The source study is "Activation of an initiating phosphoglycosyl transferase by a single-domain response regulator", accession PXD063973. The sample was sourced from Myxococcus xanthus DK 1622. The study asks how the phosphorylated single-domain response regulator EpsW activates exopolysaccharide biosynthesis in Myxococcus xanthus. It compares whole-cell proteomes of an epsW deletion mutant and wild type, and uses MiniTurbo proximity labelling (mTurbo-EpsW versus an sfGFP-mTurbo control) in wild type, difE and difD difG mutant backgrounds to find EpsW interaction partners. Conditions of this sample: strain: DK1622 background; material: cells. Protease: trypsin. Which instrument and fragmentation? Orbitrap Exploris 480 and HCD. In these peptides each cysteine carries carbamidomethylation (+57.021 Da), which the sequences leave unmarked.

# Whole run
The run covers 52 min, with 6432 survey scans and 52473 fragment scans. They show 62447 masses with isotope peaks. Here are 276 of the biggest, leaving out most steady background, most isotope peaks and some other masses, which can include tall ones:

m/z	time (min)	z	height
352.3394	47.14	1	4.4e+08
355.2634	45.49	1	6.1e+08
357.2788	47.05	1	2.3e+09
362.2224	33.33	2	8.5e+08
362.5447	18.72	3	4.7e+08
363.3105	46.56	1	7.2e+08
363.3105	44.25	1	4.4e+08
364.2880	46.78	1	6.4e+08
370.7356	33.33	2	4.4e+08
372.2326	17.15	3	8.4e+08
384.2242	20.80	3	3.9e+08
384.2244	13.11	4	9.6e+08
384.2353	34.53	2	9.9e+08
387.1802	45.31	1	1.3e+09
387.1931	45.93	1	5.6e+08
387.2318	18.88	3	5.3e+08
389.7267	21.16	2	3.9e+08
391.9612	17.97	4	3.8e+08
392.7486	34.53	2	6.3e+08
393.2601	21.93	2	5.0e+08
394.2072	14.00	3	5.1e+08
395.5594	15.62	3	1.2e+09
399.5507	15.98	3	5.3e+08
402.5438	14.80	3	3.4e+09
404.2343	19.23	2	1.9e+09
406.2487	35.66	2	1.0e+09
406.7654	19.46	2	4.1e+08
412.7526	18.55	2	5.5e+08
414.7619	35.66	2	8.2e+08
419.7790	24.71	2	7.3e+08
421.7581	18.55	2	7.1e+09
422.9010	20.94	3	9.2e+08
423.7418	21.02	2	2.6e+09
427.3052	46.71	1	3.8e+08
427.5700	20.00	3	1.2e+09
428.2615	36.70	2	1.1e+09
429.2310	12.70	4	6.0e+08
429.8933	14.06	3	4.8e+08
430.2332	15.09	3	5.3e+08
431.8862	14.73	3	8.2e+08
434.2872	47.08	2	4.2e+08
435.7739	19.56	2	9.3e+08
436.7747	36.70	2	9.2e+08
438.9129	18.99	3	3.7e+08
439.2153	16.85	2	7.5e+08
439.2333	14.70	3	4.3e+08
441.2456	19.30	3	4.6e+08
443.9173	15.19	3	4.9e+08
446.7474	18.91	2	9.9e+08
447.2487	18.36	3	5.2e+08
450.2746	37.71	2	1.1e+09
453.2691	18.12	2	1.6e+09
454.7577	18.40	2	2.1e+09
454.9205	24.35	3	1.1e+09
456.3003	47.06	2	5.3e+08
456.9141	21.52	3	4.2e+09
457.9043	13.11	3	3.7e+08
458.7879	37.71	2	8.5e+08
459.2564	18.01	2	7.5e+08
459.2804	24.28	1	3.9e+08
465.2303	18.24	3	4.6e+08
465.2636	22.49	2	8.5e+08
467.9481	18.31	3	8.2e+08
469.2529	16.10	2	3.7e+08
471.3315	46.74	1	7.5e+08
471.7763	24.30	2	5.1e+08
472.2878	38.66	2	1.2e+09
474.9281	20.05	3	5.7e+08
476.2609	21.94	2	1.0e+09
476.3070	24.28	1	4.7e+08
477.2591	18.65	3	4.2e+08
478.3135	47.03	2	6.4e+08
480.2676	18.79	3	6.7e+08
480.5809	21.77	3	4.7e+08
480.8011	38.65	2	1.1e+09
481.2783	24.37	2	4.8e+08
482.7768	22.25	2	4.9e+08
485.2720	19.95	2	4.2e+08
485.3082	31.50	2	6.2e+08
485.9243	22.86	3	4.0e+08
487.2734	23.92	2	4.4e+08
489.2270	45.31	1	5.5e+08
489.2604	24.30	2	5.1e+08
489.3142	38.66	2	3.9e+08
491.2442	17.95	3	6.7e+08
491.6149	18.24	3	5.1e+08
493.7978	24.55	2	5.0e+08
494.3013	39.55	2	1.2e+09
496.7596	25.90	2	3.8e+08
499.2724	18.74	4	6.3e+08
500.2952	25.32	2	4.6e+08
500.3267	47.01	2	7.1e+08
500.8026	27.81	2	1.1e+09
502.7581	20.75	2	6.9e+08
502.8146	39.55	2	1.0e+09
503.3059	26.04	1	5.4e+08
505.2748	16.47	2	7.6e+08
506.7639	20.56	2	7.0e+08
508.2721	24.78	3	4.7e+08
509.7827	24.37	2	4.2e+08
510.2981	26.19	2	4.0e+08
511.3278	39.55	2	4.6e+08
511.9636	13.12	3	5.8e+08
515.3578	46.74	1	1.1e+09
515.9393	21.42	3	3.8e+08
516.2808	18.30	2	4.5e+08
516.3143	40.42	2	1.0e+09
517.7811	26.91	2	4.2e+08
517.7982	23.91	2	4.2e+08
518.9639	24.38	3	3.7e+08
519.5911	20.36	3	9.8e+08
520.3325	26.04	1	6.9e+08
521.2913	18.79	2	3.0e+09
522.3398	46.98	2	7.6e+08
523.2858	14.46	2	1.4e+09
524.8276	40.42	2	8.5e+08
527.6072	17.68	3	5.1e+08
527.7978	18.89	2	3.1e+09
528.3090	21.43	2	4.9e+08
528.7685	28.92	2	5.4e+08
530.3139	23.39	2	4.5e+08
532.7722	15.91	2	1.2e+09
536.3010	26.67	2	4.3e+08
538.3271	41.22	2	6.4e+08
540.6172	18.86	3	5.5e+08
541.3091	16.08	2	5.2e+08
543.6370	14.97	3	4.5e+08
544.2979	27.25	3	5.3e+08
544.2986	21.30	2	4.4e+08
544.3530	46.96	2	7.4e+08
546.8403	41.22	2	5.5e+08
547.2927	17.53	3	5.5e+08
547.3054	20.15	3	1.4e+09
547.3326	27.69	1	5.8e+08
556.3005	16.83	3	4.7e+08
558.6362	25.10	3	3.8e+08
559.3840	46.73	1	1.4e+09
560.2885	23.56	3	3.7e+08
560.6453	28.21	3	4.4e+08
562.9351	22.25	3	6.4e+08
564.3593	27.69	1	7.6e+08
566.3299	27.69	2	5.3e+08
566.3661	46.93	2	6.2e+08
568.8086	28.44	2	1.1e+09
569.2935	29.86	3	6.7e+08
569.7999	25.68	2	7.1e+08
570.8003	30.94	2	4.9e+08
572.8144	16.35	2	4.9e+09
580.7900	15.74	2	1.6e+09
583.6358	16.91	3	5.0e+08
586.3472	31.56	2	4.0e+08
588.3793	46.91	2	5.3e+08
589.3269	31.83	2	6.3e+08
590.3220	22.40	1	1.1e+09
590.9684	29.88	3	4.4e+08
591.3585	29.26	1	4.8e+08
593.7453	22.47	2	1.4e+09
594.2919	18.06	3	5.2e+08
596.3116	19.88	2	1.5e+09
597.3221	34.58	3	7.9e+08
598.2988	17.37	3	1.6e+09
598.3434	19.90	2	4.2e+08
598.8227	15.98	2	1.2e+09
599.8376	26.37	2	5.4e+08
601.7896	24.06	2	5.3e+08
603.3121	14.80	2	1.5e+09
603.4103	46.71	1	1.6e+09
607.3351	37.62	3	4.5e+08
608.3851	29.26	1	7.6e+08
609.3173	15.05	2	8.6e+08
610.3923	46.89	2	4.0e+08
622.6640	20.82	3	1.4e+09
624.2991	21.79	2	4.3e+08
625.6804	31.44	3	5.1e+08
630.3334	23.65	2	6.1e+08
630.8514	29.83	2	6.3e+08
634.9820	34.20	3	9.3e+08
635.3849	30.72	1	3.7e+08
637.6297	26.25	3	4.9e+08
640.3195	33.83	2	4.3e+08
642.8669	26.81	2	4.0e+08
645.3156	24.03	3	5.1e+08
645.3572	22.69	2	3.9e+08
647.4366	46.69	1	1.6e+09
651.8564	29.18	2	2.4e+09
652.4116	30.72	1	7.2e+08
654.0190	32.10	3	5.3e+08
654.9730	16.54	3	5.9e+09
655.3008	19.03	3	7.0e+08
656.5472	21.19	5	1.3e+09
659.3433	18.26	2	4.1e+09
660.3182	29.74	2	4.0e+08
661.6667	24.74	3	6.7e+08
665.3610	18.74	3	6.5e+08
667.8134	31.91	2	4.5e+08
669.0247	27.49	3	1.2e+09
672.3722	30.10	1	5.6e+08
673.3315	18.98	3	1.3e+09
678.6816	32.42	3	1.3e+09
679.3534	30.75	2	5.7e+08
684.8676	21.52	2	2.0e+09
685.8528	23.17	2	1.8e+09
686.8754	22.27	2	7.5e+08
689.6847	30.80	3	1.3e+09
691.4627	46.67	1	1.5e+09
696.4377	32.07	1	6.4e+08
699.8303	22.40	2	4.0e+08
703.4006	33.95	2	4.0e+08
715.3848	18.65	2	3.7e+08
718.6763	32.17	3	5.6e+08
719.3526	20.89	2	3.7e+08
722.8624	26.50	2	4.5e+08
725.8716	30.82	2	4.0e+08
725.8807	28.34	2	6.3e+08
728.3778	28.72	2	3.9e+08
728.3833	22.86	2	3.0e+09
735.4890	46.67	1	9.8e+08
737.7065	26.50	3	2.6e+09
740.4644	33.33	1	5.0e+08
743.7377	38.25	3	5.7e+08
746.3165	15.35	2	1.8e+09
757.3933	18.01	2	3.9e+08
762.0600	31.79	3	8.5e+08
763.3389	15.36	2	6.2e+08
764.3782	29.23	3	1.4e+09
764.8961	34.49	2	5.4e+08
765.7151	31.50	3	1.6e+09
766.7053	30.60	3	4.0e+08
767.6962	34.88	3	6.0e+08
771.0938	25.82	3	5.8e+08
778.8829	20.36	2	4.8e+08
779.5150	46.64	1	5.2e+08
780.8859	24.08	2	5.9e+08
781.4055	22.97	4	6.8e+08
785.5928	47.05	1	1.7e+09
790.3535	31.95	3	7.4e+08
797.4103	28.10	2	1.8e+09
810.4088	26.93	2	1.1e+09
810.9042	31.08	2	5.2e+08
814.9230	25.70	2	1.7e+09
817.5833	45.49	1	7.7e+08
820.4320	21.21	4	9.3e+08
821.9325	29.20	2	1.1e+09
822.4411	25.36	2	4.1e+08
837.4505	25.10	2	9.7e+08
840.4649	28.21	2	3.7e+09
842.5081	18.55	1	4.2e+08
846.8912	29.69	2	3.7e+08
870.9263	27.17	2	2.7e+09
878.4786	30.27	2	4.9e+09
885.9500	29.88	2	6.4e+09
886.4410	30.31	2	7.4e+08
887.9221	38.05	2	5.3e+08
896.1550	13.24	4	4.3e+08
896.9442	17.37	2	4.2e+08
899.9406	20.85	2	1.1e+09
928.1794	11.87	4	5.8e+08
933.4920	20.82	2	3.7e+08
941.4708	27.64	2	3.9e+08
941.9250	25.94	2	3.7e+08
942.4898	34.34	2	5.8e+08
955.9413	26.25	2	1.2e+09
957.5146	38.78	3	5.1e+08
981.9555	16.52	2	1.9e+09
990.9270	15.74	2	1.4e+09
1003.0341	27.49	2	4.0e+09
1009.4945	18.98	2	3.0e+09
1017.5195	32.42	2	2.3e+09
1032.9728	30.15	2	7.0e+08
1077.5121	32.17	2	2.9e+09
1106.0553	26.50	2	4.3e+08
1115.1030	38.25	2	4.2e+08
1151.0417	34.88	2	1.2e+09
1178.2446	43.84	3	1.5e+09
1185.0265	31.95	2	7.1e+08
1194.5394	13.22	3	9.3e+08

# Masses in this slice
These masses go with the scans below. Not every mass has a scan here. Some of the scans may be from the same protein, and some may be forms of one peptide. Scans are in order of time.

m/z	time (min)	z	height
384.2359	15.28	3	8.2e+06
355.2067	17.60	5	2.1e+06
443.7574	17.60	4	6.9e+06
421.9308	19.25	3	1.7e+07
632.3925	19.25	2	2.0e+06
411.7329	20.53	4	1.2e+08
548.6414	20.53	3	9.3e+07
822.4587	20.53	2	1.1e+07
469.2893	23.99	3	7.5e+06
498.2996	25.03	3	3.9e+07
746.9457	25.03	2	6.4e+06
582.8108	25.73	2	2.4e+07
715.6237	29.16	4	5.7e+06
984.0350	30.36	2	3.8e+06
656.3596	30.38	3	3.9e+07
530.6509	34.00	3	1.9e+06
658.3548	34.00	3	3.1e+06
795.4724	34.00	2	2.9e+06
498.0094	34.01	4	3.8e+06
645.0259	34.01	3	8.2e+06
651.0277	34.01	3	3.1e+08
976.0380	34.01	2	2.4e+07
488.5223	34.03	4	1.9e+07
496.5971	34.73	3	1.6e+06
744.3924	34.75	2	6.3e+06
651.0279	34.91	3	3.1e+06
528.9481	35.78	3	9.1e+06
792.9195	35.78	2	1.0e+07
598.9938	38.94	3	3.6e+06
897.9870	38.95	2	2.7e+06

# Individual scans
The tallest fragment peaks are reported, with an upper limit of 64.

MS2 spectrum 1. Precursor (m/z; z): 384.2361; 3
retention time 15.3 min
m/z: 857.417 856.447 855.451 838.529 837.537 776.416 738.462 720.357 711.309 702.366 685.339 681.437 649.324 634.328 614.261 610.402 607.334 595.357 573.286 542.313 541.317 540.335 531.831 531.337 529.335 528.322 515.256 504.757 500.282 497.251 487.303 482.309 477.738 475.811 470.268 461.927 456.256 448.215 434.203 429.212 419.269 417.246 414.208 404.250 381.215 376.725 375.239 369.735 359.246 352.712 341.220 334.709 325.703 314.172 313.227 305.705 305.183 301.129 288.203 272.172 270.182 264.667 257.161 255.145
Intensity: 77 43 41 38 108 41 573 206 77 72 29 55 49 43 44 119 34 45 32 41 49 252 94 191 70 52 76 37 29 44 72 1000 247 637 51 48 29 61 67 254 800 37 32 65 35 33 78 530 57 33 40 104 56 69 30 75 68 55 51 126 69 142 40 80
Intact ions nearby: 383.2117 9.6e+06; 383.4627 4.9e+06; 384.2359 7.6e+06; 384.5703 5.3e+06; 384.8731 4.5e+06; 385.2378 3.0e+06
Candidate sequences: {"AEIVGAKPLPR": "secure"}
Identified fragments: 255.145: y2-NH3 | 257.161: GAK internal | 270.182: IVG internal | 272.172: y2 | 305.705: y5 2+ | 314.172: b3 | 341.220: y6 2+ | 369.735: y7 2+ | 419.269: y8 2+ | 470.268: b5 | 475.811: y9 2+ | 482.309: y4 | 531.337: y10-H2O 2+ | 540.335: y10 2+ | 610.402: y5 | 681.437: y6 | 738.462: y7 | 837.537: y8

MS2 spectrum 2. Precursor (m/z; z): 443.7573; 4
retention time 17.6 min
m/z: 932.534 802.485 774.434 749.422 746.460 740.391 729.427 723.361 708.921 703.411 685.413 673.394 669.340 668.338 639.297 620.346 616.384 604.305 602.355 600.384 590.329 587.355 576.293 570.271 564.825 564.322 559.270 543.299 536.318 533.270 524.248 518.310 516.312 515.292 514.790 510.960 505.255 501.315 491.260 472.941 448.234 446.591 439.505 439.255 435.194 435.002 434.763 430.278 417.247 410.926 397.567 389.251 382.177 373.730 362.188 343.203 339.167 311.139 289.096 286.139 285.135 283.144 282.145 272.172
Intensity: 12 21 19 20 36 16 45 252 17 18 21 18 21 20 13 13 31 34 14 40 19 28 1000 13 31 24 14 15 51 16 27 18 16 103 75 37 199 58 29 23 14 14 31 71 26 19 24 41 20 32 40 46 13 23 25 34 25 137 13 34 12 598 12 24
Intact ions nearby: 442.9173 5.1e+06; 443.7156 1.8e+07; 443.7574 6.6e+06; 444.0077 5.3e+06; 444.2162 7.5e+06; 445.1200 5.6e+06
Candidate sequences: {"QINADDKLKPIFGGKK": "probable"}
Identified fragments: 339.167: b3-NH3 | 373.730: y7 2+ | 389.251: y4 | 410.926: y11 3+ | 439.255: precursor-H2O 4+ | 439.505: precursor-NH3 4+ | 472.941: y13 3+ | 510.960: y14 3+ | 524.248: b5-H2O | 536.318: y5 | 673.394: y12 2+ | 708.921: y13 2+ | 729.427: y7-NH3 | 740.391: b14-H2O 2+ | 746.460: y7
Apparently also in the isolation window: YFAGCIR, charge 2, m/z 443.72; its peaks: 311.139: b2 | 382.177: b3 | 448.234: y3 | 505.255: y4 | 576.293: y5 | 723.361: y6

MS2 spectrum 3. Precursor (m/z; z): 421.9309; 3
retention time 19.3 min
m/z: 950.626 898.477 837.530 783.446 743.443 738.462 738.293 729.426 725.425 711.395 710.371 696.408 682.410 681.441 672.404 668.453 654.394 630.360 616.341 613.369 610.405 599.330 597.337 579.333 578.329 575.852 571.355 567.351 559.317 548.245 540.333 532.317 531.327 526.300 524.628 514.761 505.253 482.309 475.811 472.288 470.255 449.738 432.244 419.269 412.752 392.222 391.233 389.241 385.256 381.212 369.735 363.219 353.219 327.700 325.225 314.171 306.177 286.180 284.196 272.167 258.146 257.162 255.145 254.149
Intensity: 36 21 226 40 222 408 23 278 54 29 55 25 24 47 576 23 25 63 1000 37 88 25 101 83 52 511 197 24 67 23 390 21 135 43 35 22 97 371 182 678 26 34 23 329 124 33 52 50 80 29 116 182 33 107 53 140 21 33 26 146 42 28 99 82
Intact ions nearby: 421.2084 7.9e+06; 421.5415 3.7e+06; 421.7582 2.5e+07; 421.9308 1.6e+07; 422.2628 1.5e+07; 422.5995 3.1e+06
Compared with scan 1, this peptide measures about 113.08 Da heavier. Recurring here: that scan's y5, y6, y7, y7 2+, y8, y8 2+, y9 2+ and y10 2+. Shifted by that mass: scan 1's y2 to 385.256 (y3 here).
Candidate sequences: {"LAEIVGAKPLPR": "secure"}
Identified fragments: 255.145: y2-NH3 | 257.162: GAK internal | 314.171: b3 | 369.735: y7 2+ | 385.256: y3 | 419.269: y8 2+ | 475.811: y9 2+ | 482.309: y4 | 531.327: y10-H2O 2+ | 540.333: y10 2+ | 575.852: y11 2+ | 610.405: y5 | 681.441: y6 | 738.462: y7 | 837.530: y8

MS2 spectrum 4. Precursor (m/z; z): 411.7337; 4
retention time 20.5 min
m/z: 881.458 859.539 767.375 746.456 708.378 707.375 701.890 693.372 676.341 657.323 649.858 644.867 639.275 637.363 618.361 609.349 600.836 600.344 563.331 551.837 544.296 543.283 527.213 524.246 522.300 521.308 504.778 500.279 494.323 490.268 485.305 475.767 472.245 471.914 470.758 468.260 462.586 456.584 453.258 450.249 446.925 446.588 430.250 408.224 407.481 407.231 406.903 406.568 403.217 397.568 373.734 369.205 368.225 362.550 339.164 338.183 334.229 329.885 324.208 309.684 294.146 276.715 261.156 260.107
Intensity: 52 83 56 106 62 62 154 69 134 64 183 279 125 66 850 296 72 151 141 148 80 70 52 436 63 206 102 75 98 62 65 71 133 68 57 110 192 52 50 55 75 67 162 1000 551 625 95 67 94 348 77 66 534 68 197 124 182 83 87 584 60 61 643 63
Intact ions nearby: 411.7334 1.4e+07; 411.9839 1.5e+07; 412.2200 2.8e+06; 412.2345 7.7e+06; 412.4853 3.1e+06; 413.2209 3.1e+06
Compared with scan 2, this peptide measures about 128.09 Da lighter. Shifted by that mass, divided by the ion's charge: that scan's y4 to 261.156 (y3 here), y5 to 408.224 (y4 here), y7 to 618.361 (y6 here), y7 2+ to 309.684 (y6 2+ here), y11 3+ to 368.225 (y10 3+ here).
Candidate sequences: {"QINADDKLKPIFGGK": "secure"}
Identified fragments: 261.156: y3 | 309.684: y6 2+ | 329.885: y9 3+ | 338.183: b3-H2O | 339.164: b3-NH3 | 368.225: y10 3+ | 373.734: y7 2+ | 406.568: y11 3+ | 406.903: y11 3+ isotope | 407.231: precursor-H2O 4+ | 407.481: precursor-NH3 4+ | 408.224: y4 | 430.250: y12 3+ | 468.260: y13 3+ | 485.305: DKLK internal | 494.323: y9 2+ | 504.778: b9-H2O 2+ | 521.308: y5 | 524.246: b5-H2O | 551.837: y10 2+ | 600.344: y11-H2O 2+ | 600.836: y11-NH3 2+ | 609.349: y11 2+ | 618.361: y6 | 639.275: b6-H2O | 644.867: y12 2+ | 693.372: y13-NH3 2+ | 701.890: y13 2+ | 746.456: y7 | 767.375: b7-H2O | 859.539: y8

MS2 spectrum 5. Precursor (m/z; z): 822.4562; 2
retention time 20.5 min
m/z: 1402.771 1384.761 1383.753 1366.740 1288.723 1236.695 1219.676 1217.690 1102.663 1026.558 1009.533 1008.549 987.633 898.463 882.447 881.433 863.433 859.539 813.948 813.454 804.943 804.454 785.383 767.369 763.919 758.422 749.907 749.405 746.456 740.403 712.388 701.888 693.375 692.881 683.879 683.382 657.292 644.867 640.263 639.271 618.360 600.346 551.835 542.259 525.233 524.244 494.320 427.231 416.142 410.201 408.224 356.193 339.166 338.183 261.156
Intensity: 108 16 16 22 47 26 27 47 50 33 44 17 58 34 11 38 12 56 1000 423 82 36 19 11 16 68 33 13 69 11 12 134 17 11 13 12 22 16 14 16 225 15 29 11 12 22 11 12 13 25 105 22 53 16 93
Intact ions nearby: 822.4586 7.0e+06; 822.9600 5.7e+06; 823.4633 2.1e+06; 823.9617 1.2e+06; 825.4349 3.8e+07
The same neutral mass as scan 4, at another charge and at about the same time. Shared peaks include scan 4's y4, y6, y7, y8, y9 2+, y10 2+, y12 2+ and y13 2+.
Candidate sequences: {"QINADDKLKPIFGGK": "secure"}
Identified fragments: 261.156: y3 | 338.183: b3-H2O | 339.166: b3-NH3 | 356.193: b3 | 408.224: y4 | 410.201: b4-NH3 | 416.142: NADD internal | 427.231: b4 | 494.320: y9 2+ | 524.244: b5-H2O | 525.233: b5-NH3 | 542.259: b5 | 551.835: y10 2+ | 600.346: y11-H2O 2+ | 618.360: y6 | 639.271: b6-H2O | 640.263: b6-NH3 | 644.867: y12 2+ | 683.382: b12-H2O 2+ | 683.879: b12-NH3 2+ | 692.881: y13-H2O 2+ | 693.375: y13-NH3 2+ | 701.888: y13 2+ | 712.388: b13-NH3 2+ | 740.403: b14-H2O 2+ | 746.456: y7 | 749.405: b14 2+ | 767.369: b7-H2O | 785.383: b7 | 813.454: precursor-H2O 2+ | 813.948: precursor-NH3 2+ | 859.539: y8 | 881.433: b8-NH3 | 898.463: b8 | 987.633: y9 | 1008.549: b9-H2O | 1009.533: b9-NH3 | 1026.558: b9 | 1102.663: y10 | 1217.690: y11 | 1219.676: b11-NH3 | 1236.695: b11 | 1288.723: y12 | 1366.740: b12-NH3 | 1383.753: b12 | 1384.761: y13-H2O | 1402.771: y13

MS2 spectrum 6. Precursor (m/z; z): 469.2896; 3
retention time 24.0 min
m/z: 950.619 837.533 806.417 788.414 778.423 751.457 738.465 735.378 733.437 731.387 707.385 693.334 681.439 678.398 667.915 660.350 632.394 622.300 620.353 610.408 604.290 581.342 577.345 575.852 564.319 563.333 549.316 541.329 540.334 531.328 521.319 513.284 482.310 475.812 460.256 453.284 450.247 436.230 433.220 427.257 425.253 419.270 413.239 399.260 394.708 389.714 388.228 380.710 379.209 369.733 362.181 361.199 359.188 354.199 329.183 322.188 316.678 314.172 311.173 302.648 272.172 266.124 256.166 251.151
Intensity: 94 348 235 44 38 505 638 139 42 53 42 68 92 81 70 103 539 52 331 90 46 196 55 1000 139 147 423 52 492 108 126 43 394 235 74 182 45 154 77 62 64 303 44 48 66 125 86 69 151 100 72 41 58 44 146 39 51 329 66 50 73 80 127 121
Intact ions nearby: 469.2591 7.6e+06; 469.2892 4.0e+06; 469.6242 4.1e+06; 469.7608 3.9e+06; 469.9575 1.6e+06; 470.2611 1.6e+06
Compared with scan 3, the neutral mass is about 142.08 Da heavier. Shared peaks include that scan's y6, y7, y7 2+, y8, y8 2+, y9 2+, y10 2+ and y11 2+.
Candidate sequences: {"AALAEIVGAKPLPR": "secure"}
Identified fragments: 256.166: b3 | 272.172: y2 | 314.172: LAE internal | 369.733: y7 2+ | 413.239: AEIV internal | 419.270: y8 2+ | 427.257: LAEI internal | 475.812: y9 2+ | 482.310: y4 | 531.328: y10-H2O 2+ | 540.334: y10 2+ | 575.852: y11 2+ | 610.408: y5 | 632.394: y12 2+ | 667.915: y13 2+ | 681.439: y6 | 738.465: y7 | 837.533: y8 | 950.619: y9

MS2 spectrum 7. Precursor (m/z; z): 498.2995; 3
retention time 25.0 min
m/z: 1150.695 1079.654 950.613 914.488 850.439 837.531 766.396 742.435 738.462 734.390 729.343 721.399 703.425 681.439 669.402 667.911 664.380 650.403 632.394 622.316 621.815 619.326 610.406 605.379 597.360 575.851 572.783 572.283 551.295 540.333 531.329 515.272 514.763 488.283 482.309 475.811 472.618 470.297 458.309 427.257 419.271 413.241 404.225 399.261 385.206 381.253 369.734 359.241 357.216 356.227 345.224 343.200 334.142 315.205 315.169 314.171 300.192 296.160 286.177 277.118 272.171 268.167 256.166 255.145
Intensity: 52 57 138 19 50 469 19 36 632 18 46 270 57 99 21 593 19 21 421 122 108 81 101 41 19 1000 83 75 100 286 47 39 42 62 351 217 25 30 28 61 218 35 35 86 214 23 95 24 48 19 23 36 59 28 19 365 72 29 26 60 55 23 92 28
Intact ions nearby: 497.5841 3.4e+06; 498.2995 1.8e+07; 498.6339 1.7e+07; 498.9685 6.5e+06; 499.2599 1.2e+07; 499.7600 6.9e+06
Compared with scan 6, the neutral mass is about 87.03 Da heavier. Shared peaks include scan 6's y8, y8 2+, y9, y9 2+, y10 2+, y11 2+, y12 2+ and y13 2+. Shifted by that mass: that scan's b3 to 343.200 (b4 here).
Candidate sequences: {"SAALAEIVGAKPLPR": "secure"}
Identified fragments: 255.145: y2-NH3 | 256.166: AAL internal | 272.171: y2 | 296.160: LAE-H2O internal | 314.171: LAE internal | 315.205: a4 | 343.200: b4 | 356.227: VGAK internal | 369.734: y7 2+ | 385.206: ALAE internal | 413.241: AEIV internal | 419.271: y8 2+ | 427.257: LAEI internal | 475.811: y9 2+ | 482.309: y4 | 531.329: y10-H2O 2+ | 540.333: y10 2+ | 575.851: y11 2+ | 610.406: y5 | 632.394: y12 2+ | 667.911: y13 2+ | 681.439: y6 | 703.425: y14 2+ | 738.462: y7 | 837.531: y8 | 950.613: y9 | 1079.654: y10 | 1150.695: y11

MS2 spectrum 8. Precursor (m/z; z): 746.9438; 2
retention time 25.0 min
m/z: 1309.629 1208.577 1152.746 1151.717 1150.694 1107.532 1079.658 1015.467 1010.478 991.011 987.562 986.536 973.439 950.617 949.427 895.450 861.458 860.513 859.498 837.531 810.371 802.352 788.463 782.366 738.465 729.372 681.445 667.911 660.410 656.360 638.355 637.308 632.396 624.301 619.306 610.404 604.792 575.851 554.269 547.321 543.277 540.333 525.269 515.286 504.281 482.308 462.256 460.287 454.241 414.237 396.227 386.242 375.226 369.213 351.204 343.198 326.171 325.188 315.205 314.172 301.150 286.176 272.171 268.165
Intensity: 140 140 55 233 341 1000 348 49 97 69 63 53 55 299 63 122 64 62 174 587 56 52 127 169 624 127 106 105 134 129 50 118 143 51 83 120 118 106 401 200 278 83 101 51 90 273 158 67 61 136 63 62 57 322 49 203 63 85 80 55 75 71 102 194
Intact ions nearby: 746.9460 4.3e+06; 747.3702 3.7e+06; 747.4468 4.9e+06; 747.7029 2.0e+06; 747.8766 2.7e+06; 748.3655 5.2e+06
The same neutral mass as scan 7, at another charge and at about the same time. Recurring here: that scan's y8, y9, y10, y10 2+, y11, y11 2+, y12 2+ and y13 2+.
Candidate sequences: {"SAALAEIVGAKPLPR": "secure"}
Identified fragments: 272.171: y2 | 314.172: LAE internal | 315.205: a4 | 325.188: b4-H2O | 343.198: b4 | 386.242: a5 | 396.227: b5-H2O | 414.237: b5 | 482.308: y4 | 515.286: a6 | 525.269: b6-H2O | 540.333: y10 2+ | 543.277: b6 | 575.851: y11 2+ | 610.404: y5 | 632.396: y12 2+ | 638.355: b7-H2O | 656.360: b7 | 667.911: y13 2+ | 681.445: y6 | 738.465: y7 | 837.531: y8 | 950.617: y9 | 1079.658: y10 | 1150.694: y11

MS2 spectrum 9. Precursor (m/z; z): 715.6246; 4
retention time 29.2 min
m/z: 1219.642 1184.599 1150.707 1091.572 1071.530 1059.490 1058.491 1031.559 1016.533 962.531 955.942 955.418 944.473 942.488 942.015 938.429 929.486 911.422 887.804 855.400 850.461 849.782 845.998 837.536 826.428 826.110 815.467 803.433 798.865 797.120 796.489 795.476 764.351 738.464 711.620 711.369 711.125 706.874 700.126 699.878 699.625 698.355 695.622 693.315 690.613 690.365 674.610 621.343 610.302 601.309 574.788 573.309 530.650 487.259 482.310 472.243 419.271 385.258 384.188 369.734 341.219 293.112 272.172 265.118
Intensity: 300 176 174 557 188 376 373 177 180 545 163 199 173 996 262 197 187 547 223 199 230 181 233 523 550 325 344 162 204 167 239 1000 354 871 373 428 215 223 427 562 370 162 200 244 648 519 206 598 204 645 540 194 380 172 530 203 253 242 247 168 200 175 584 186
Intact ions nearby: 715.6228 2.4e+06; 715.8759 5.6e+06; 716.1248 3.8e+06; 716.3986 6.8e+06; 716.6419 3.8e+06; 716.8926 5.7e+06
Against scan 7, this peptide measures about 1366.59 Da heavier. Recurring here: scan 7's y2, y4, y7, y7 2+, y8, y8 2+ and y11.
Candidate sequences: {"TPNASFM[Oxidation]KEM[Oxidation]TPSAALAEIVGAKPLPR": "secure"}
Identified fragments: 272.172: y2 | 341.219: y6 2+ | 369.734: y7 2+ | 384.188: b4 | 385.258: y3 | 419.271: y8 2+ | 482.310: y4 | 530.650: y16 3+ | 690.365: y26 4+ | 690.613: y26 4+ isotope | 699.625: precursor-CH4SO 4+ | 699.878: precursor-CH4SO 4+ isotope | 700.126: precursor-CH4SO 4+ 2nd isotope | 711.125: precursor-H2O 4+ | 711.369: precursor-NH3 4+ | 711.620: precursor-NH3 4+ isotope | 738.464: y7 | 795.476: y16 2+ | 798.865: b15 2+ | 826.110: y23 3+ | 837.536: y8 | 845.998: y17 2+ | 849.782: y24 3+ | 855.400: b16 2+ | 887.804: y25 3+ | 1150.707: y11

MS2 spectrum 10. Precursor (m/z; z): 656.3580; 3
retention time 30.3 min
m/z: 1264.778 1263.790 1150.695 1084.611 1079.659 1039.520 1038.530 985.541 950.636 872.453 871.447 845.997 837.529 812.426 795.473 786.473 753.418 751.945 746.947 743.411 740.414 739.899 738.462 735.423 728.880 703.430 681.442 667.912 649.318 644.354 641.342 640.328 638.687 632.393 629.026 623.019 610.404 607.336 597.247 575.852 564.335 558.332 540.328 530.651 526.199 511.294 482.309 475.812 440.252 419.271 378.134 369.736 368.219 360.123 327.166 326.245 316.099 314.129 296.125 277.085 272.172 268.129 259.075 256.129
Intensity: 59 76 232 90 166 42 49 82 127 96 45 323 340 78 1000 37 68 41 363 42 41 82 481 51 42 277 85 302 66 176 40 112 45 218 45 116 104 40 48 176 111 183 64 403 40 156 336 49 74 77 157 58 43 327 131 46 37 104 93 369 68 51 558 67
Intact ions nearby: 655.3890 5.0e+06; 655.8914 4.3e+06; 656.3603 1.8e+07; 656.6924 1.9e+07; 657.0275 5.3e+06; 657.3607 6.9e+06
Relative to scan 9, the neutral mass is about 892.42 Da lighter. The peaks in common include scan 9's y7, y7 2+, y8, y8 2+, y11, y16 2+, y16 3+ and y17 2+.
Candidate sequences: {"EM[Oxidation]TPSAALAEIVGAKPLPR": "secure"}
Identified fragments: 256.129: PSA internal | 259.075: b2-H2O | 272.172: y2 | 277.085: b2 | 327.166: PSAA internal | 360.123: b3-H2O | 369.736: y7 2+ | 378.134: b3 | 419.271: y8 2+ | 440.252: PSAAL internal | 475.812: y9 2+ | 482.309: y4 | 530.651: y16 3+ | 540.328: y10 2+ | 564.335: y17 3+ | 575.852: y11 2+ | 610.404: y5 | 632.393: y12 2+ | 667.912: y13 2+ | 681.442: y6 | 703.430: y14 2+ | 738.462: y7 | 746.947: y15 2+ | 786.473: y16-H2O 2+ | 795.473: y16 2+ | 837.529: y8 | 845.997: y17 2+ | 1079.659: y10 | 1150.695: y11 | 1263.790: y12

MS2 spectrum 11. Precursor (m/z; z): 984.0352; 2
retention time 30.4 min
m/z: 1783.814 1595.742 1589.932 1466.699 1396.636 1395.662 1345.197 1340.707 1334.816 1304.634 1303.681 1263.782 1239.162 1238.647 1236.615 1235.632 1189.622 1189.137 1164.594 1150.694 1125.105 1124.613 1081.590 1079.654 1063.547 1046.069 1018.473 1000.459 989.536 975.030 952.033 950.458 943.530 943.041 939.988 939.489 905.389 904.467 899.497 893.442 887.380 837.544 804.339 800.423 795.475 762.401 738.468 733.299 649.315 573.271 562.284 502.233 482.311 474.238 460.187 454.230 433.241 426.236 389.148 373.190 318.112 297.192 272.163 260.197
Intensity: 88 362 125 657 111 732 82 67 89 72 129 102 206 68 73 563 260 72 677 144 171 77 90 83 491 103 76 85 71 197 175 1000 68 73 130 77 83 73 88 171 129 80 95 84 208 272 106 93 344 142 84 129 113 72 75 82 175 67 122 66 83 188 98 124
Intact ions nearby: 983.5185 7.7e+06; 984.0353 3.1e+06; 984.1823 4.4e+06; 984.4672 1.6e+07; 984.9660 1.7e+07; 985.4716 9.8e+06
The same neutral mass as scan 10, in a different charge state and at about the same time. The peaks in common include that scan's y4, y7, y8, y10, y11, y12 and y16 2+.
Candidate sequences: {"EM[Oxidation]TPSAALAEIVGAKPLPR": "probable"}
Identified fragments: 482.311: y4 | 738.468: y7 | 795.475: y16 2+ | 837.544: y8 | 952.033: precursor-CH4SO 2+ | 975.030: precursor-H2O 2+ | 1079.654: y10 | 1150.694: y11 | 1263.782: y12 | 1334.816: y13 | 1589.932: y16
Apparently also in the isolation window: ALGMEACATLGMLSESQAK, charge 2, m/z 984.47; its peaks: 373.190: b4 | 433.241: y4 | 502.233: b5 | 562.284: y5 | 573.271: b6 | 649.315: y6 | 733.299: b7 | 762.401: y7 | 804.339: b8 | 893.442: y8 | 905.389: b9 | 950.458: y9 | 1018.473: b10 | 1063.547: y10 | 1164.594: y11 | 1235.632: y12 | 1395.662: y13 | 1466.699: y14 | 1595.742: y15 | 1783.814: y17

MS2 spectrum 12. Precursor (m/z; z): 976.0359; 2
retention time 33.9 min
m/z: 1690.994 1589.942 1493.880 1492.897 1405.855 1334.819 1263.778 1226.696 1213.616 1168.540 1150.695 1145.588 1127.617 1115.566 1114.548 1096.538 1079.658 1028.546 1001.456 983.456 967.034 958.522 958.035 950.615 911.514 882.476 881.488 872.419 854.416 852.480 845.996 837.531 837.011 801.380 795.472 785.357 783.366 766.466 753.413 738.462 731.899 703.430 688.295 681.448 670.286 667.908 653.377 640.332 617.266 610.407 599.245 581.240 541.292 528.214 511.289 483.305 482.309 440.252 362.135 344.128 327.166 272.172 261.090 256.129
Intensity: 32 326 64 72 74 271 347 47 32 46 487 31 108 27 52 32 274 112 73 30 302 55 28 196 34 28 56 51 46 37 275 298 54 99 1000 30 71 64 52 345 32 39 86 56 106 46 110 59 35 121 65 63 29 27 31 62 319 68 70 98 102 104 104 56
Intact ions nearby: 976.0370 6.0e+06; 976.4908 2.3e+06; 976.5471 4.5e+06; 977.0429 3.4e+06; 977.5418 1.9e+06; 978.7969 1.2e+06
Compared with scan 10, this peptide measures about 15.99 Da lighter. Shared peaks include that scan's y8, y10, y11, y12, y13 2+, y14 2+, y16 2+ and y17 2+. Shifted by that mass: scan 10's b2 to 261.090, b3 to 362.135.
Candidate sequences: {"EMTPSAALAEIVGAKPLPR": "secure"}
Identified fragments: 256.129: PSA internal | 261.090: b2 | 272.172: y2 | 327.166: PSAA internal | 344.128: b3-H2O | 362.135: b3 | 440.252: PSAAL internal | 482.309: y4 | 511.289: PSAALA internal | 528.214: b5-H2O | 599.245: b6-H2O | 610.407: y5 | 617.266: b6 | 667.908: y13 2+ | 670.286: b7-H2O | 681.448: y6 | 688.295: b7 | 703.430: y14 2+ | 738.462: y7 | 783.366: b8-H2O | 795.472: y16 2+ | 801.380: b8 | 837.531: y8 | 845.996: y17 2+ | 854.416: b9-H2O | 872.419: b9 | 911.514: y18 2+ | 950.615: y9 | 967.034: precursor-H2O 2+ | 983.456: b10-H2O | 1001.456: b10 | 1079.658: y10 | 1096.538: b11-H2O | 1114.548: b11 | 1150.695: y11 | 1213.616: b12 | 1263.778: y12 | 1334.819: y13 | 1405.855: y14 | 1492.897: y15 | 1589.942: y16 | 1690.994: y17
Apparently also in the isolation window: YAHVTNNVAEDNTTGLVVFDLPGNPIR, charge 3, m/z 976.16; its peaks: 653.377: y6 | 881.488: y8 | 1028.546: y9 | 1127.617: y10 | 1226.696: y11

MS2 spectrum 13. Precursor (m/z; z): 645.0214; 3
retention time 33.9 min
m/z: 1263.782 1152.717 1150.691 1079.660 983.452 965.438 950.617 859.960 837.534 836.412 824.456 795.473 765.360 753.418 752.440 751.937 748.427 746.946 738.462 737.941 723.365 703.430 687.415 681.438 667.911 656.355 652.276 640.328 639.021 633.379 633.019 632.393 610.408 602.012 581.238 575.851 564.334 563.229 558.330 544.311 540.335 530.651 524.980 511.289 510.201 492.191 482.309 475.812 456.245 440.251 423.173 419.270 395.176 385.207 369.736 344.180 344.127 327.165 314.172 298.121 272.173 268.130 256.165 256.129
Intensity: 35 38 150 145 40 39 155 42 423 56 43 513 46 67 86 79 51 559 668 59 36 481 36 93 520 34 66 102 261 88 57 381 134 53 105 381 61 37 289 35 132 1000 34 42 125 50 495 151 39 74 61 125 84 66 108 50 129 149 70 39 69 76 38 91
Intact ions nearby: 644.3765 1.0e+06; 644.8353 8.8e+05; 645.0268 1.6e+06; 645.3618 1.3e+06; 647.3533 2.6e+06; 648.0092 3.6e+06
Compared with scan 12, the neutral mass is about 18.01 Da lighter. Recurring here: scan 12's y8, y9, y10, y11, y12, y13 2+, y14 2+ and y16 2+. Moved by the same mass: scan 12's b3 to 344.127, b10 to 983.452.
Candidate sequences: {"EMT[Dehydrated]PSAALAEIVGAKPLPR": "uncertain", "E[Dehydrated]MTPSAALAEIVGAKPLPR": "outside chance"}
Too few site-determining ions to place the modification firmly.
Identified fragments for the first candidate: 256.129: PSA internal | 256.165: AAL internal | 268.130: T[Dehydrated]PS internal | 272.173: y2 | 314.172: LAE internal | 327.165: PSAA internal | 344.127: b3 | 369.736: y7 2+ | 385.207: ALAE internal | 419.270: y8 2+ | 423.173: b4-H2O | 440.251: PSAAL internal | 475.812: y9 2+ | 482.309: y4 | 510.201: b5-H2O | 511.289: PSAALA internal | 530.651: y16 3+ | 540.335: y10 2+ | 558.330: y17 3+ | 575.851: y11 2+ | 581.238: b6-H2O | 602.012: y18 3+ | 610.408: y5 | 632.393: y12 2+ | 639.021: precursor-H2O 3+ | 652.276: b7-H2O | 667.911: y13 2+ | 681.438: y6 | 703.430: y14 2+ | 737.941: y15-H2O 2+ | 738.462: y7 | 746.946: y15 2+ | 765.360: b8-H2O | 795.473: y16 2+ | 837.534: y8 | 950.617: y9 | 965.438: b10-H2O | 983.452: b10 | 1079.660: y10 | 1150.691: y11 | 1263.782: y12

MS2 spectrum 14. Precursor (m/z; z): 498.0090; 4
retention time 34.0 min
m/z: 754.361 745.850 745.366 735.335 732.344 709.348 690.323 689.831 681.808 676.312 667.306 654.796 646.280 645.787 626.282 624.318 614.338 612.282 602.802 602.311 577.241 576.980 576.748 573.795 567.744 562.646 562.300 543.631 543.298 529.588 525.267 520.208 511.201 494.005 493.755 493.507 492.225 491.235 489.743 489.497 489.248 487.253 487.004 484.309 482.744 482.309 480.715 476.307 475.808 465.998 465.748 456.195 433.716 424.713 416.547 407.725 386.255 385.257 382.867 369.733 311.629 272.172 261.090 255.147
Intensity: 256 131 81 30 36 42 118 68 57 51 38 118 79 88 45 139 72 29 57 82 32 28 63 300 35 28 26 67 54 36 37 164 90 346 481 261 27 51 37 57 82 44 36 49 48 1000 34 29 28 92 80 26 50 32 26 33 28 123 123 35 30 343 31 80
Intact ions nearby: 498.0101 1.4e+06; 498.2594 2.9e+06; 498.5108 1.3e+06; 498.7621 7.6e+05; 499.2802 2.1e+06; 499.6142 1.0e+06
Candidate sequences: {"EMTPSAALAEIVGAKPLPR with a calcium ion in place of two protons (+37.947 Da); the site is not settled": "uncertain"}
Identified fragments: 255.147: y2-NH3 | 261.090: b2 | 272.172: y2 | 369.733: y7 2+ | 385.257: y3 | 407.725: y16 4+ | 465.748: y18 4+ | 465.998: y18 4+ isotope | 475.808: y9 2+ | 476.307: y9 2+ isotope | 482.309: y4 | 493.507: precursor-H2O 4+ | 493.755: precursor-NH3 4+ | 494.005: precursor-NH3 4+ isotope | 543.298: y16 3+ | 543.631: y16 3+ isotope | 576.980: y17 3+ | 745.850: b15-NH3 2+ | 754.361: b15 2+

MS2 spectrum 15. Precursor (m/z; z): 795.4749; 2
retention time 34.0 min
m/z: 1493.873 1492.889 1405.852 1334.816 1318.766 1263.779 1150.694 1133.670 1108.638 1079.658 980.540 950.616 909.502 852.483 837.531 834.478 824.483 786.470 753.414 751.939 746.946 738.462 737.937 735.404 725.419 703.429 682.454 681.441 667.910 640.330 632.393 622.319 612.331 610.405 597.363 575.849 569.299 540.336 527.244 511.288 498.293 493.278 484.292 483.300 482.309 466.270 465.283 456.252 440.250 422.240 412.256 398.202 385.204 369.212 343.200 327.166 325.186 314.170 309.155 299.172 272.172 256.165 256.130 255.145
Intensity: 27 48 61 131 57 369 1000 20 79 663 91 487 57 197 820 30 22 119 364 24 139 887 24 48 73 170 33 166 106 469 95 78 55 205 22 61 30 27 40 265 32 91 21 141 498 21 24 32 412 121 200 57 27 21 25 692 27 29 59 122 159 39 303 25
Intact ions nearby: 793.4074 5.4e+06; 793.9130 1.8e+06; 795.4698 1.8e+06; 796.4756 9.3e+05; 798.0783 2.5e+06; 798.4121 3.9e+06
Against scan 7, the neutral mass is about 97.06 Da heavier. Shared peaks include scan 7's y9, y10, y10 2+, y11, y11 2+, y12 2+, y13 2+ and y14 2+. Moved by the same mass: scan 7's b4 to 440.250 (b5 here).
Candidate sequences: {"PSAALAEIVGAKPLPR": "secure"}
Identified fragments: 255.145: y2-NH3 | 256.130: b3 | 256.165: AAL internal | 272.172: y2 | 299.172: a4 | 309.155: b4-H2O | 314.170: LAE internal | 327.166: b4 | 343.200: SAAL internal | 412.256: a5 | 422.240: b5-H2O | 440.250: b5 | 465.283: y4-NH3 | 482.309: y4 | 493.278: b6-H2O | 511.288: b6 | 540.336: y10 2+ | 575.849: y11 2+ | 610.405: y5 | 612.331: a7 | 622.319: b7-H2O | 632.393: y12 2+ | 640.330: b7 | 667.910: y13 2+ | 681.441: y6 | 703.429: y14 2+ | 725.419: a8 | 735.404: b8-H2O | 737.937: y15-H2O 2+ | 738.462: y7 | 746.946: y15 2+ | 753.414: b8 | 786.470: precursor-H2O 2+ | 824.483: a9 | 834.478: b9-H2O | 837.531: y8 | 852.483: b9 | 909.502: b10 | 950.616: y9 | 980.540: b11 | 1079.658: y10 | 1108.638: b12 | 1133.670: y11-NH3 | 1150.694: y11 | 1263.779: y12 | 1318.766: b14 | 1334.816: y13 | 1405.852: y14 | 1492.889: y15

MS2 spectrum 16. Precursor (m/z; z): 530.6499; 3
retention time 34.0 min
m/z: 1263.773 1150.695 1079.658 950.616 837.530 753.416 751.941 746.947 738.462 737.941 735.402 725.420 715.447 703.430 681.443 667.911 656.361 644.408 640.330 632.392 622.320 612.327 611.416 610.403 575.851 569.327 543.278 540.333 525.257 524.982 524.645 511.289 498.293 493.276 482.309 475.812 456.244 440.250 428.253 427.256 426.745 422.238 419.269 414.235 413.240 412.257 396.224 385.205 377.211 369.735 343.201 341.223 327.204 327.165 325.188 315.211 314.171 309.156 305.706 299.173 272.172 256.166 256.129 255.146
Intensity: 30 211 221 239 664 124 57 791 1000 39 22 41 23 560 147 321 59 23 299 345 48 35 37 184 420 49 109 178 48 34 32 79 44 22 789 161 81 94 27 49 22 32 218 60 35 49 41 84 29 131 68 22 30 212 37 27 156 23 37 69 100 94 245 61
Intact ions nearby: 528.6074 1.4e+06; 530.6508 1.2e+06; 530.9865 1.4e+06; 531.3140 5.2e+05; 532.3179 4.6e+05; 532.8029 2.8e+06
Same neutral mass as scan 15, in a different charge state and at about the same time. Shared peaks include scan 15's y10 2+, y11, y11 2+, y12, y12 2+, y13 2+, y14 2+ and y15 2+.
Candidate sequences: {"PSAALAEIVGAKPLPR": "secure"}
Identified fragments: 255.146: y2-NH3 | 256.129: b3 | 256.166: AAL internal | 272.172: y2 | 299.173: a4 | 305.706: y5 2+ | 309.156: b4-H2O | 314.171: LAE internal | 327.165: b4 | 327.204: AALA internal | 341.223: y6 2+ | 369.735: y7 2+ | 385.205: ALAE internal | 412.257: a5 | 413.240: AEIV internal | 419.269: y8 2+ | 422.238: b5-H2O | 427.256: LAEI internal | 440.250: b5 | 475.812: y9 2+ | 482.309: y4 | 493.276: b6-H2O | 511.289: b6 | 524.645: precursor-H2O 3+ | 524.982: precursor-H2O 3+ isotope | 540.333: y10 2+ | 575.851: y11 2+ | 610.403: y5 | 622.320: b7-H2O | 632.392: y12 2+ | 640.330: b7 | 667.911: y13 2+ | 681.443: y6 | 703.430: y14 2+ | 725.420: a8 | 735.402: b8-H2O | 737.941: y15-H2O 2+ | 738.462: y7 | 746.947: y15 2+ | 753.416: b8 | 837.530: y8 | 950.616: y9 | 1079.658: y10 | 1150.695: y11 | 1263.773: y12

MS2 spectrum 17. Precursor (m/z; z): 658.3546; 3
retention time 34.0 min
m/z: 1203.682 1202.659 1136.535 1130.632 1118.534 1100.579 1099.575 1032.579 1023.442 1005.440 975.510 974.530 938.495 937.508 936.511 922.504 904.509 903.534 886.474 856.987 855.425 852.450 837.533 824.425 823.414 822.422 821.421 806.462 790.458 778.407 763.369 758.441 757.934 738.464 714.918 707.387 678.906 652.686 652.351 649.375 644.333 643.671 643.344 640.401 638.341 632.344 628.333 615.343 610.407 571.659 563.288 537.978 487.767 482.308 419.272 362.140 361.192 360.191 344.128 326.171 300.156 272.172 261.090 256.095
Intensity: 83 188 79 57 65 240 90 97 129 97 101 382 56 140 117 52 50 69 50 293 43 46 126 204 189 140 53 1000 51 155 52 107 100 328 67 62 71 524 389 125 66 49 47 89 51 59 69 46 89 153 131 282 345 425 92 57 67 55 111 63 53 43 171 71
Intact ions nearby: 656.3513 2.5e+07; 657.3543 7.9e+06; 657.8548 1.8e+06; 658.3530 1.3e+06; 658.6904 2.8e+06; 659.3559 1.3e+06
Compared with scan 12, the neutral mass is about 21.98 Da heavier. The peaks in common include that scan's b2, b3, y2, y4, y5, y7 and y8. Moved by the same mass, divided by the ion's charge: that scan's b10 to 1023.442, b11 to 1136.535, y13 2+ to 678.906, y16 2+ to 806.462, y17 2+ to 856.987.
Candidate sequences: {"EMTPSAALAEIVGAKPLPR and a sodium ion in place of a proton (+21.982 Da), position not fixed by the fragments": "probable"}
Identified fragments: 261.090: b2 | 272.172: y2 | 344.128: b3-H2O | 362.140: b3 | 419.272: y8 2+ | 482.308: y4 | 537.978: y16 3+ | 571.659: y17 3+ | 610.407: y5 | 615.343: y18 3+ | 652.351: precursor-H2O 3+ | 652.686: precursor-NH3 3+ | 678.906: y13 2+ | 738.464: y7 | 757.934: y15 2+ | 758.441: y15 2+ isotope | 806.462: y16 2+ | 837.533: y8 | 856.987: y17 2+ | 922.504: y18 2+ | 1005.440: b10-H2O | 1023.442: b10 | 1118.534: b11-H2O | 1136.535: b11

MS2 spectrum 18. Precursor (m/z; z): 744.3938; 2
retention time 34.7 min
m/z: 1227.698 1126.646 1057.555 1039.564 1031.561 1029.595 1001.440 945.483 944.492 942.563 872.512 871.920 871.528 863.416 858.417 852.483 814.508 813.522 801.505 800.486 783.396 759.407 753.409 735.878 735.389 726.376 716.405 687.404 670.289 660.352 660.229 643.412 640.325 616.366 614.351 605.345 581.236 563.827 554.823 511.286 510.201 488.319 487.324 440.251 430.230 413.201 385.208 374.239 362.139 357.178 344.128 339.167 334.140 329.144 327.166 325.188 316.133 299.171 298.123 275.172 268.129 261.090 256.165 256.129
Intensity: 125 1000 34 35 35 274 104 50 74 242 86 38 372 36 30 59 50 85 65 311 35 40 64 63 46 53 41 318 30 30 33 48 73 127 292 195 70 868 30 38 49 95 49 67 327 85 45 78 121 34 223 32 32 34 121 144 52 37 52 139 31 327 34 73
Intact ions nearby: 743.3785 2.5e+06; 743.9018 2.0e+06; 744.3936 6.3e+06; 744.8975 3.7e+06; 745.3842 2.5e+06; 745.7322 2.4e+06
Against scan 12, the neutral mass is about 463.28 Da lighter. The peaks in common include scan 12's b2 and b3. Shifted by that mass: scan 12's y7 to 275.172 (y3 here), y8 to 374.239 (y4 here), y9 to 487.324 (y5 here), y10 to 616.366 (y6 here), y11 to 687.404 (y7 here).
Candidate sequences: {"EMTPSAALAEIVGAK": "secure"}
Identified fragments: 256.129: PSA internal | 256.165: AAL internal | 261.090: b2 | 275.172: y3 | 327.166: PSAA internal | 334.140: a3 | 344.128: b3-H2O | 357.178: TPSA internal | 362.139: b3 | 374.239: y4 | 385.208: ALAE internal | 440.251: PSAAL internal | 487.324: y5 | 511.286: PSAALA internal | 554.823: y12-H2O 2+ | 563.827: y12 2+ | 605.345: y13-H2O 2+ | 614.351: y13 2+ | 616.366: y6 | 670.289: b7-H2O | 687.404: y7 | 735.389: precursor-H2O 2+ | 735.878: precursor-NH3 2+ | 800.486: y8 | 871.528: y9 | 942.563: y10 | 1029.595: y11 | 1126.646: y12 | 1227.698: y13

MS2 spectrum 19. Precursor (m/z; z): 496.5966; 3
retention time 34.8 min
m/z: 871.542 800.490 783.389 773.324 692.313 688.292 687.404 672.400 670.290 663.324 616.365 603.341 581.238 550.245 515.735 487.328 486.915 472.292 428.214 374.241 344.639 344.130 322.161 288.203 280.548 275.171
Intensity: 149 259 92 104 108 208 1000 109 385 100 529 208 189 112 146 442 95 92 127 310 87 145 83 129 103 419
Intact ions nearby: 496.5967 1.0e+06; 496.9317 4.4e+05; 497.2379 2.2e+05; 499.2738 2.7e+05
Same neutral mass as scan 18, in a different charge state and at about the same time. Recurring here: that scan's y3, y4, y5, y6, y7, y8 and y9.
Candidate sequences: {"EMTPSAALAEIVGAK": "secure"}
Identified fragments: 275.171: y3 | 344.130: b3-H2O | 374.241: y4 | 487.328: y5 | 616.365: y6 | 670.290: b7-H2O | 687.404: y7 | 688.292: b7 | 800.490: y8 | 871.542: y9

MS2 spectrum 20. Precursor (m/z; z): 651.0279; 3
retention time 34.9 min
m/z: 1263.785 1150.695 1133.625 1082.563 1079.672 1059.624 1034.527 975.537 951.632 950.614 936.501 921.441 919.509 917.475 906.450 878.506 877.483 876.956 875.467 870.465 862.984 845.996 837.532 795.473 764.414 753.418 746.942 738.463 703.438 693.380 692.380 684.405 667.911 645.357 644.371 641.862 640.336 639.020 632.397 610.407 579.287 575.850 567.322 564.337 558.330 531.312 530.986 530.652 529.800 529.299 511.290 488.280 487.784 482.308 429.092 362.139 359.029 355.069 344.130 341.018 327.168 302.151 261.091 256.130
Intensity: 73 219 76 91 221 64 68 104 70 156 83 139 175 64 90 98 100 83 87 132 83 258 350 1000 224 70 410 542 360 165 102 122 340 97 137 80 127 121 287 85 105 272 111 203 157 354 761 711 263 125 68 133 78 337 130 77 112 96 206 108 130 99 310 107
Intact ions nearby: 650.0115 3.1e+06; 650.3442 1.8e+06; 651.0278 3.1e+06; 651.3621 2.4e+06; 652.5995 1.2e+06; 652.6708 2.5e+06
Same neutral mass as scan 12, at another charge. Recurring here: that scan's y9, y10, y11, y12, y13 2+, y14 2+, y16 2+ and y17 2+.
Candidate sequences: {"EMTPSAALAEIVGAKPLPR": "secure"}
Identified fragments: 256.130: PSA internal | 261.091: b2 | 327.168: PSAA internal | 344.130: b3-H2O | 362.139: b3 | 482.308: y4 | 511.290: PSAALA internal | 530.652: y16 3+ | 530.986: y16 3+ isotope | 564.337: y17 3+ | 575.850: y11 2+ | 610.407: y5 | 632.397: y12 2+ | 645.357: precursor-NH3 3+ | 667.911: y13 2+ | 703.438: y14 2+ | 738.463: y7 | 746.942: y15 2+ | 795.473: y16 2+ | 837.532: y8 | 845.996: y17 2+ | 950.614: y9 | 1079.672: y10 | 1150.695: y11 | 1263.785: y12

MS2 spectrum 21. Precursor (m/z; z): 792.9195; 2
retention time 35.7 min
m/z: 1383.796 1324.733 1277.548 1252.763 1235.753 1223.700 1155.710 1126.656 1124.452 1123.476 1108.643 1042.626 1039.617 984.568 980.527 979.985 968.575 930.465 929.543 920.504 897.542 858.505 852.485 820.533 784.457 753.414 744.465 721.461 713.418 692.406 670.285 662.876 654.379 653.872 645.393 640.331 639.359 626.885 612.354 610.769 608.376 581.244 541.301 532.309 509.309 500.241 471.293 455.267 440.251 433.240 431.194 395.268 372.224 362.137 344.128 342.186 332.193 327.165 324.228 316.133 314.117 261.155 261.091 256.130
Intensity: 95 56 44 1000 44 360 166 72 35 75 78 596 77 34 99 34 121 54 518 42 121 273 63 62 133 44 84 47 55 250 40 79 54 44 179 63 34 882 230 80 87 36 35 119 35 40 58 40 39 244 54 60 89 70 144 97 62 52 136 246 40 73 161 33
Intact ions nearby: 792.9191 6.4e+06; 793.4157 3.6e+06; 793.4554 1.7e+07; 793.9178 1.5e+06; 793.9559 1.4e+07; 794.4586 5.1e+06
Compared with scan 18, this peptide measures about 97.05 Da heavier. Shared peaks include that scan's b2 and b3. Moved by the same mass: scan 18's y3 to 372.224 (y4 here), y4 to 471.293 (y5 here), y6 to 713.418 (y7 here), y7 to 784.457 (y8 here), y8 to 897.542 (y9 here).
Candidate sequences: {"EMTPSAALAEIVGAKP": "secure"}
Identified fragments: 256.130: PSA internal | 261.091: b2 | 327.165: PSAA internal | 344.128: b3-H2O | 362.137: b3 | 372.224: y4 | 440.251: PSAAL internal | 471.293: y5 | 612.354: y13 2+ | 653.872: y14-H2O 2+ | 654.379: y14-H2O 2+ isotope | 662.876: y14 2+ | 670.285: b7-H2O | 713.418: y7 | 784.457: y8 | 897.542: y9 | 968.575: y10 | 1039.617: y11 | 1108.643: y12-H2O | 1126.656: y12 | 1223.700: y13 | 1324.733: y14

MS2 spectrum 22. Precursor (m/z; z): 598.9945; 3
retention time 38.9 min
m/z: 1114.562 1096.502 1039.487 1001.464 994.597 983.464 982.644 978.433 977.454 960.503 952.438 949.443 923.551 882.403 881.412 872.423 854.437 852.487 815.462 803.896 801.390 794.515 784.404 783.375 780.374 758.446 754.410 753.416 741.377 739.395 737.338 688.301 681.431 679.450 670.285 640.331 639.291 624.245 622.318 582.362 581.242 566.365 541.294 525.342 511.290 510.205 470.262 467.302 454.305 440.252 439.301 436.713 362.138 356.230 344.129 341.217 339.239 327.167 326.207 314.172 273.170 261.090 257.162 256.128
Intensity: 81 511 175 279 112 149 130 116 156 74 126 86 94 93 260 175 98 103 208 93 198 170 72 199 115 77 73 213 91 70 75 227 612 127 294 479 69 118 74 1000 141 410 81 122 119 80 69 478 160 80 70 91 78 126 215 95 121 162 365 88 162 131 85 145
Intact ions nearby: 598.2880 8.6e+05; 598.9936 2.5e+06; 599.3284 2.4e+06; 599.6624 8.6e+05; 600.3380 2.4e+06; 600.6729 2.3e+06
Against scan 12, the neutral mass is about 156.10 Da lighter. The peaks in common include that scan's b2, b3, b7, b8, b9, b10 and b11. Moved by the same mass: scan 12's y4 to 326.207 (y3 here), y5 to 454.305 (y4 here), y6 to 525.342 (y5 here), y7 to 582.362 (y6 here), y8 to 681.431 (y7 here).
Candidate sequences: {"EMTPSAALAEIVGAKPLP": "secure"}
Identified fragments: 256.128: PSA internal | 257.162: GAK internal | 261.090: b2 | 314.172: LAE internal | 326.207: y3 | 327.167: PSAA internal | 339.239: KPL internal | 341.217: y7 2+ | 344.129: b3-H2O | 356.230: VGAK internal | 362.138: b3 | 440.252: PSAAL internal | 454.305: y4 | 511.290: PSAALA internal | 525.342: y5 | 582.362: y6 | 670.285: b7-H2O | 681.431: y7 | 688.301: b7 | 783.375: b8-H2O | 794.515: y8 | 801.390: b8 | 872.423: b9 | 923.551: y9 | 983.464: b10-H2O | 994.597: y10 | 1001.464: b10 | 1114.562: b11

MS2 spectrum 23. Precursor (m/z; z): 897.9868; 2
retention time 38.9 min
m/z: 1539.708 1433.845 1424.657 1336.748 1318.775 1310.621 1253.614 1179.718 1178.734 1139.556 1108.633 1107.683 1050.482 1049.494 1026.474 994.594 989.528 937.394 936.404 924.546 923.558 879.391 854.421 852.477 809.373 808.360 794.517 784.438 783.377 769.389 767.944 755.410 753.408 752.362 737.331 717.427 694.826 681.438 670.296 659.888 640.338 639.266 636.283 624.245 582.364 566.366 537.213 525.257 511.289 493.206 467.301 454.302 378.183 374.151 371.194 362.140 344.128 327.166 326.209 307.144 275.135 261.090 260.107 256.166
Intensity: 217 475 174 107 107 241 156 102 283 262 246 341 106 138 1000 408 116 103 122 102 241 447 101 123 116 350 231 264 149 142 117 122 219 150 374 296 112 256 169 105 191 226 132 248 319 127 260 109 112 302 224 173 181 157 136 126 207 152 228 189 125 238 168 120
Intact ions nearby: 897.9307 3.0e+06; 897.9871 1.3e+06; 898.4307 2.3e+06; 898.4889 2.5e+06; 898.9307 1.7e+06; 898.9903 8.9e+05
The same neutral mass as scan 22, in a different charge state and at about the same time. Shared peaks include that scan's b3, y3, y4, y6, y7, y8, y9 and y10.
Candidate sequences: {"EMTPSAALAEIVGAKPLP": "secure"}
Identified fragments: 256.166: AAL internal | 261.090: b2 | 326.209: y3 | 327.166: PSAA internal | 344.128: b3-H2O | 362.140: b3 | 454.302: y4 | 511.289: PSAALA internal | 582.364: y6 | 659.888: y14-H2O 2+ | 670.296: b7-H2O | 681.438: y7 | 717.427: y15 2+ | 767.944: y16 2+ | 783.377: b8-H2O | 794.517: y8 | 854.421: b9-H2O | 923.558: y9 | 994.594: y10 | 1107.683: y11 | 1178.734: y12 | 1318.775: y14-H2O | 1433.845: y15

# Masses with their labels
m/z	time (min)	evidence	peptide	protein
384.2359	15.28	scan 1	AEIVGAKPLPR	DNA topoisomerase domain protein (Q1DC39)
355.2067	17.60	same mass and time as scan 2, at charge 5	QINADDKLKPIFGGKK	DNA topoisomerase domain protein (Q1DC39)
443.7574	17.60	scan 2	QINADDKLKPIFGGKK	DNA topoisomerase domain protein (Q1DC39)
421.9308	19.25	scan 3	LAEIVGAKPLPR	DNA topoisomerase domain protein (Q1DC39)
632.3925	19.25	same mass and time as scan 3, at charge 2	LAEIVGAKPLPR	DNA topoisomerase domain protein (Q1DC39)
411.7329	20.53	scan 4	QINADDKLKPIFGGK	DNA topoisomerase domain protein (Q1DC39)
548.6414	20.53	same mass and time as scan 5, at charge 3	QINADDKLKPIFGGK	DNA topoisomerase domain protein (Q1DC39)
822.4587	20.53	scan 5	QINADDKLKPIFGGK	DNA topoisomerase domain protein (Q1DC39)
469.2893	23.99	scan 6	AALAEIVGAKPLPR	DNA topoisomerase domain protein (Q1DC39)
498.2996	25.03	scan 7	SAALAEIVGAKPLPR	DNA topoisomerase domain protein (Q1DC39)
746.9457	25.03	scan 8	SAALAEIVGAKPLPR	DNA topoisomerase domain protein (Q1DC39)
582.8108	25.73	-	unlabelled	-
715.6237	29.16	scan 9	TPNASFM[Oxidation]KEM[Oxidation]TPSAALAEIVGAKPLPR	DNA topoisomerase domain protein (Q1DC39)
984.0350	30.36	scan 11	EM[Oxidation]TPSAALAEIVGAKPLPR	DNA topoisomerase domain protein (Q1DC39)
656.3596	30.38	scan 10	EM[Oxidation]TPSAALAEIVGAKPLPR	DNA topoisomerase domain protein (Q1DC39)
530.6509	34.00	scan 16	PSAALAEIVGAKPLPR	DNA topoisomerase domain protein (Q1DC39)
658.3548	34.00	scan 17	EMTPSAALAEIVGAKPLPR + a sodium ion in place of a proton (+21.982 Da) (site open)	DNA topoisomerase domain protein (Q1DC39)
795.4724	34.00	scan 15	PSAALAEIVGAKPLPR	DNA topoisomerase domain protein (Q1DC39)
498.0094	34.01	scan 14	EMTPSAALAEIVGAKPLPR plus a calcium ion in place of two protons (+37.947 Da), site not determined (only a guess)	DNA topoisomerase domain protein (Q1DC39), if the peptide is right
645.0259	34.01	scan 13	EMT[Dehydrated]PSAALAEIVGAKPLPR (site uncertain)	DNA topoisomerase domain protein (Q1DC39)
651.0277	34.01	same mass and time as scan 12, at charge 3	EMTPSAALAEIVGAKPLPR	DNA topoisomerase domain protein (Q1DC39)
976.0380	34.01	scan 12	EMTPSAALAEIVGAKPLPR	DNA topoisomerase domain protein (Q1DC39)
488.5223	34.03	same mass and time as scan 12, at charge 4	EMTPSAALAEIVGAKPLPR	DNA topoisomerase domain protein (Q1DC39)
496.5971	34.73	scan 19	EMTPSAALAEIVGAK	DNA topoisomerase domain protein (Q1DC39)
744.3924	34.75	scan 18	EMTPSAALAEIVGAK	DNA topoisomerase domain protein (Q1DC39)
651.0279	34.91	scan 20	EMTPSAALAEIVGAKPLPR	DNA topoisomerase domain protein (Q1DC39)
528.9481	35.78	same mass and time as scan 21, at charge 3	EMTPSAALAEIVGAKP	DNA topoisomerase domain protein (Q1DC39)
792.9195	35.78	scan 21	EMTPSAALAEIVGAKP	DNA topoisomerase domain protein (Q1DC39)
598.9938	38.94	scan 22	EMTPSAALAEIVGAKPLP	DNA topoisomerase domain protein (Q1DC39)
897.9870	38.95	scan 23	EMTPSAALAEIVGAKPLP	DNA topoisomerase domain protein (Q1DC39)

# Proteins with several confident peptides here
- Scans 1, 2, 3, 4, 5, 6, 7, 8, 9, 10, 11, 12, 13, 15, 16, 17, 18, 19, 20, 21, 22 and 23: 12 peptides of DNA topoisomerase domain protein (MXAN_1532, Q1DC39). These scans cover residues 24-50 and 74-89 of its 105 residues. Scan 14 may belong here too.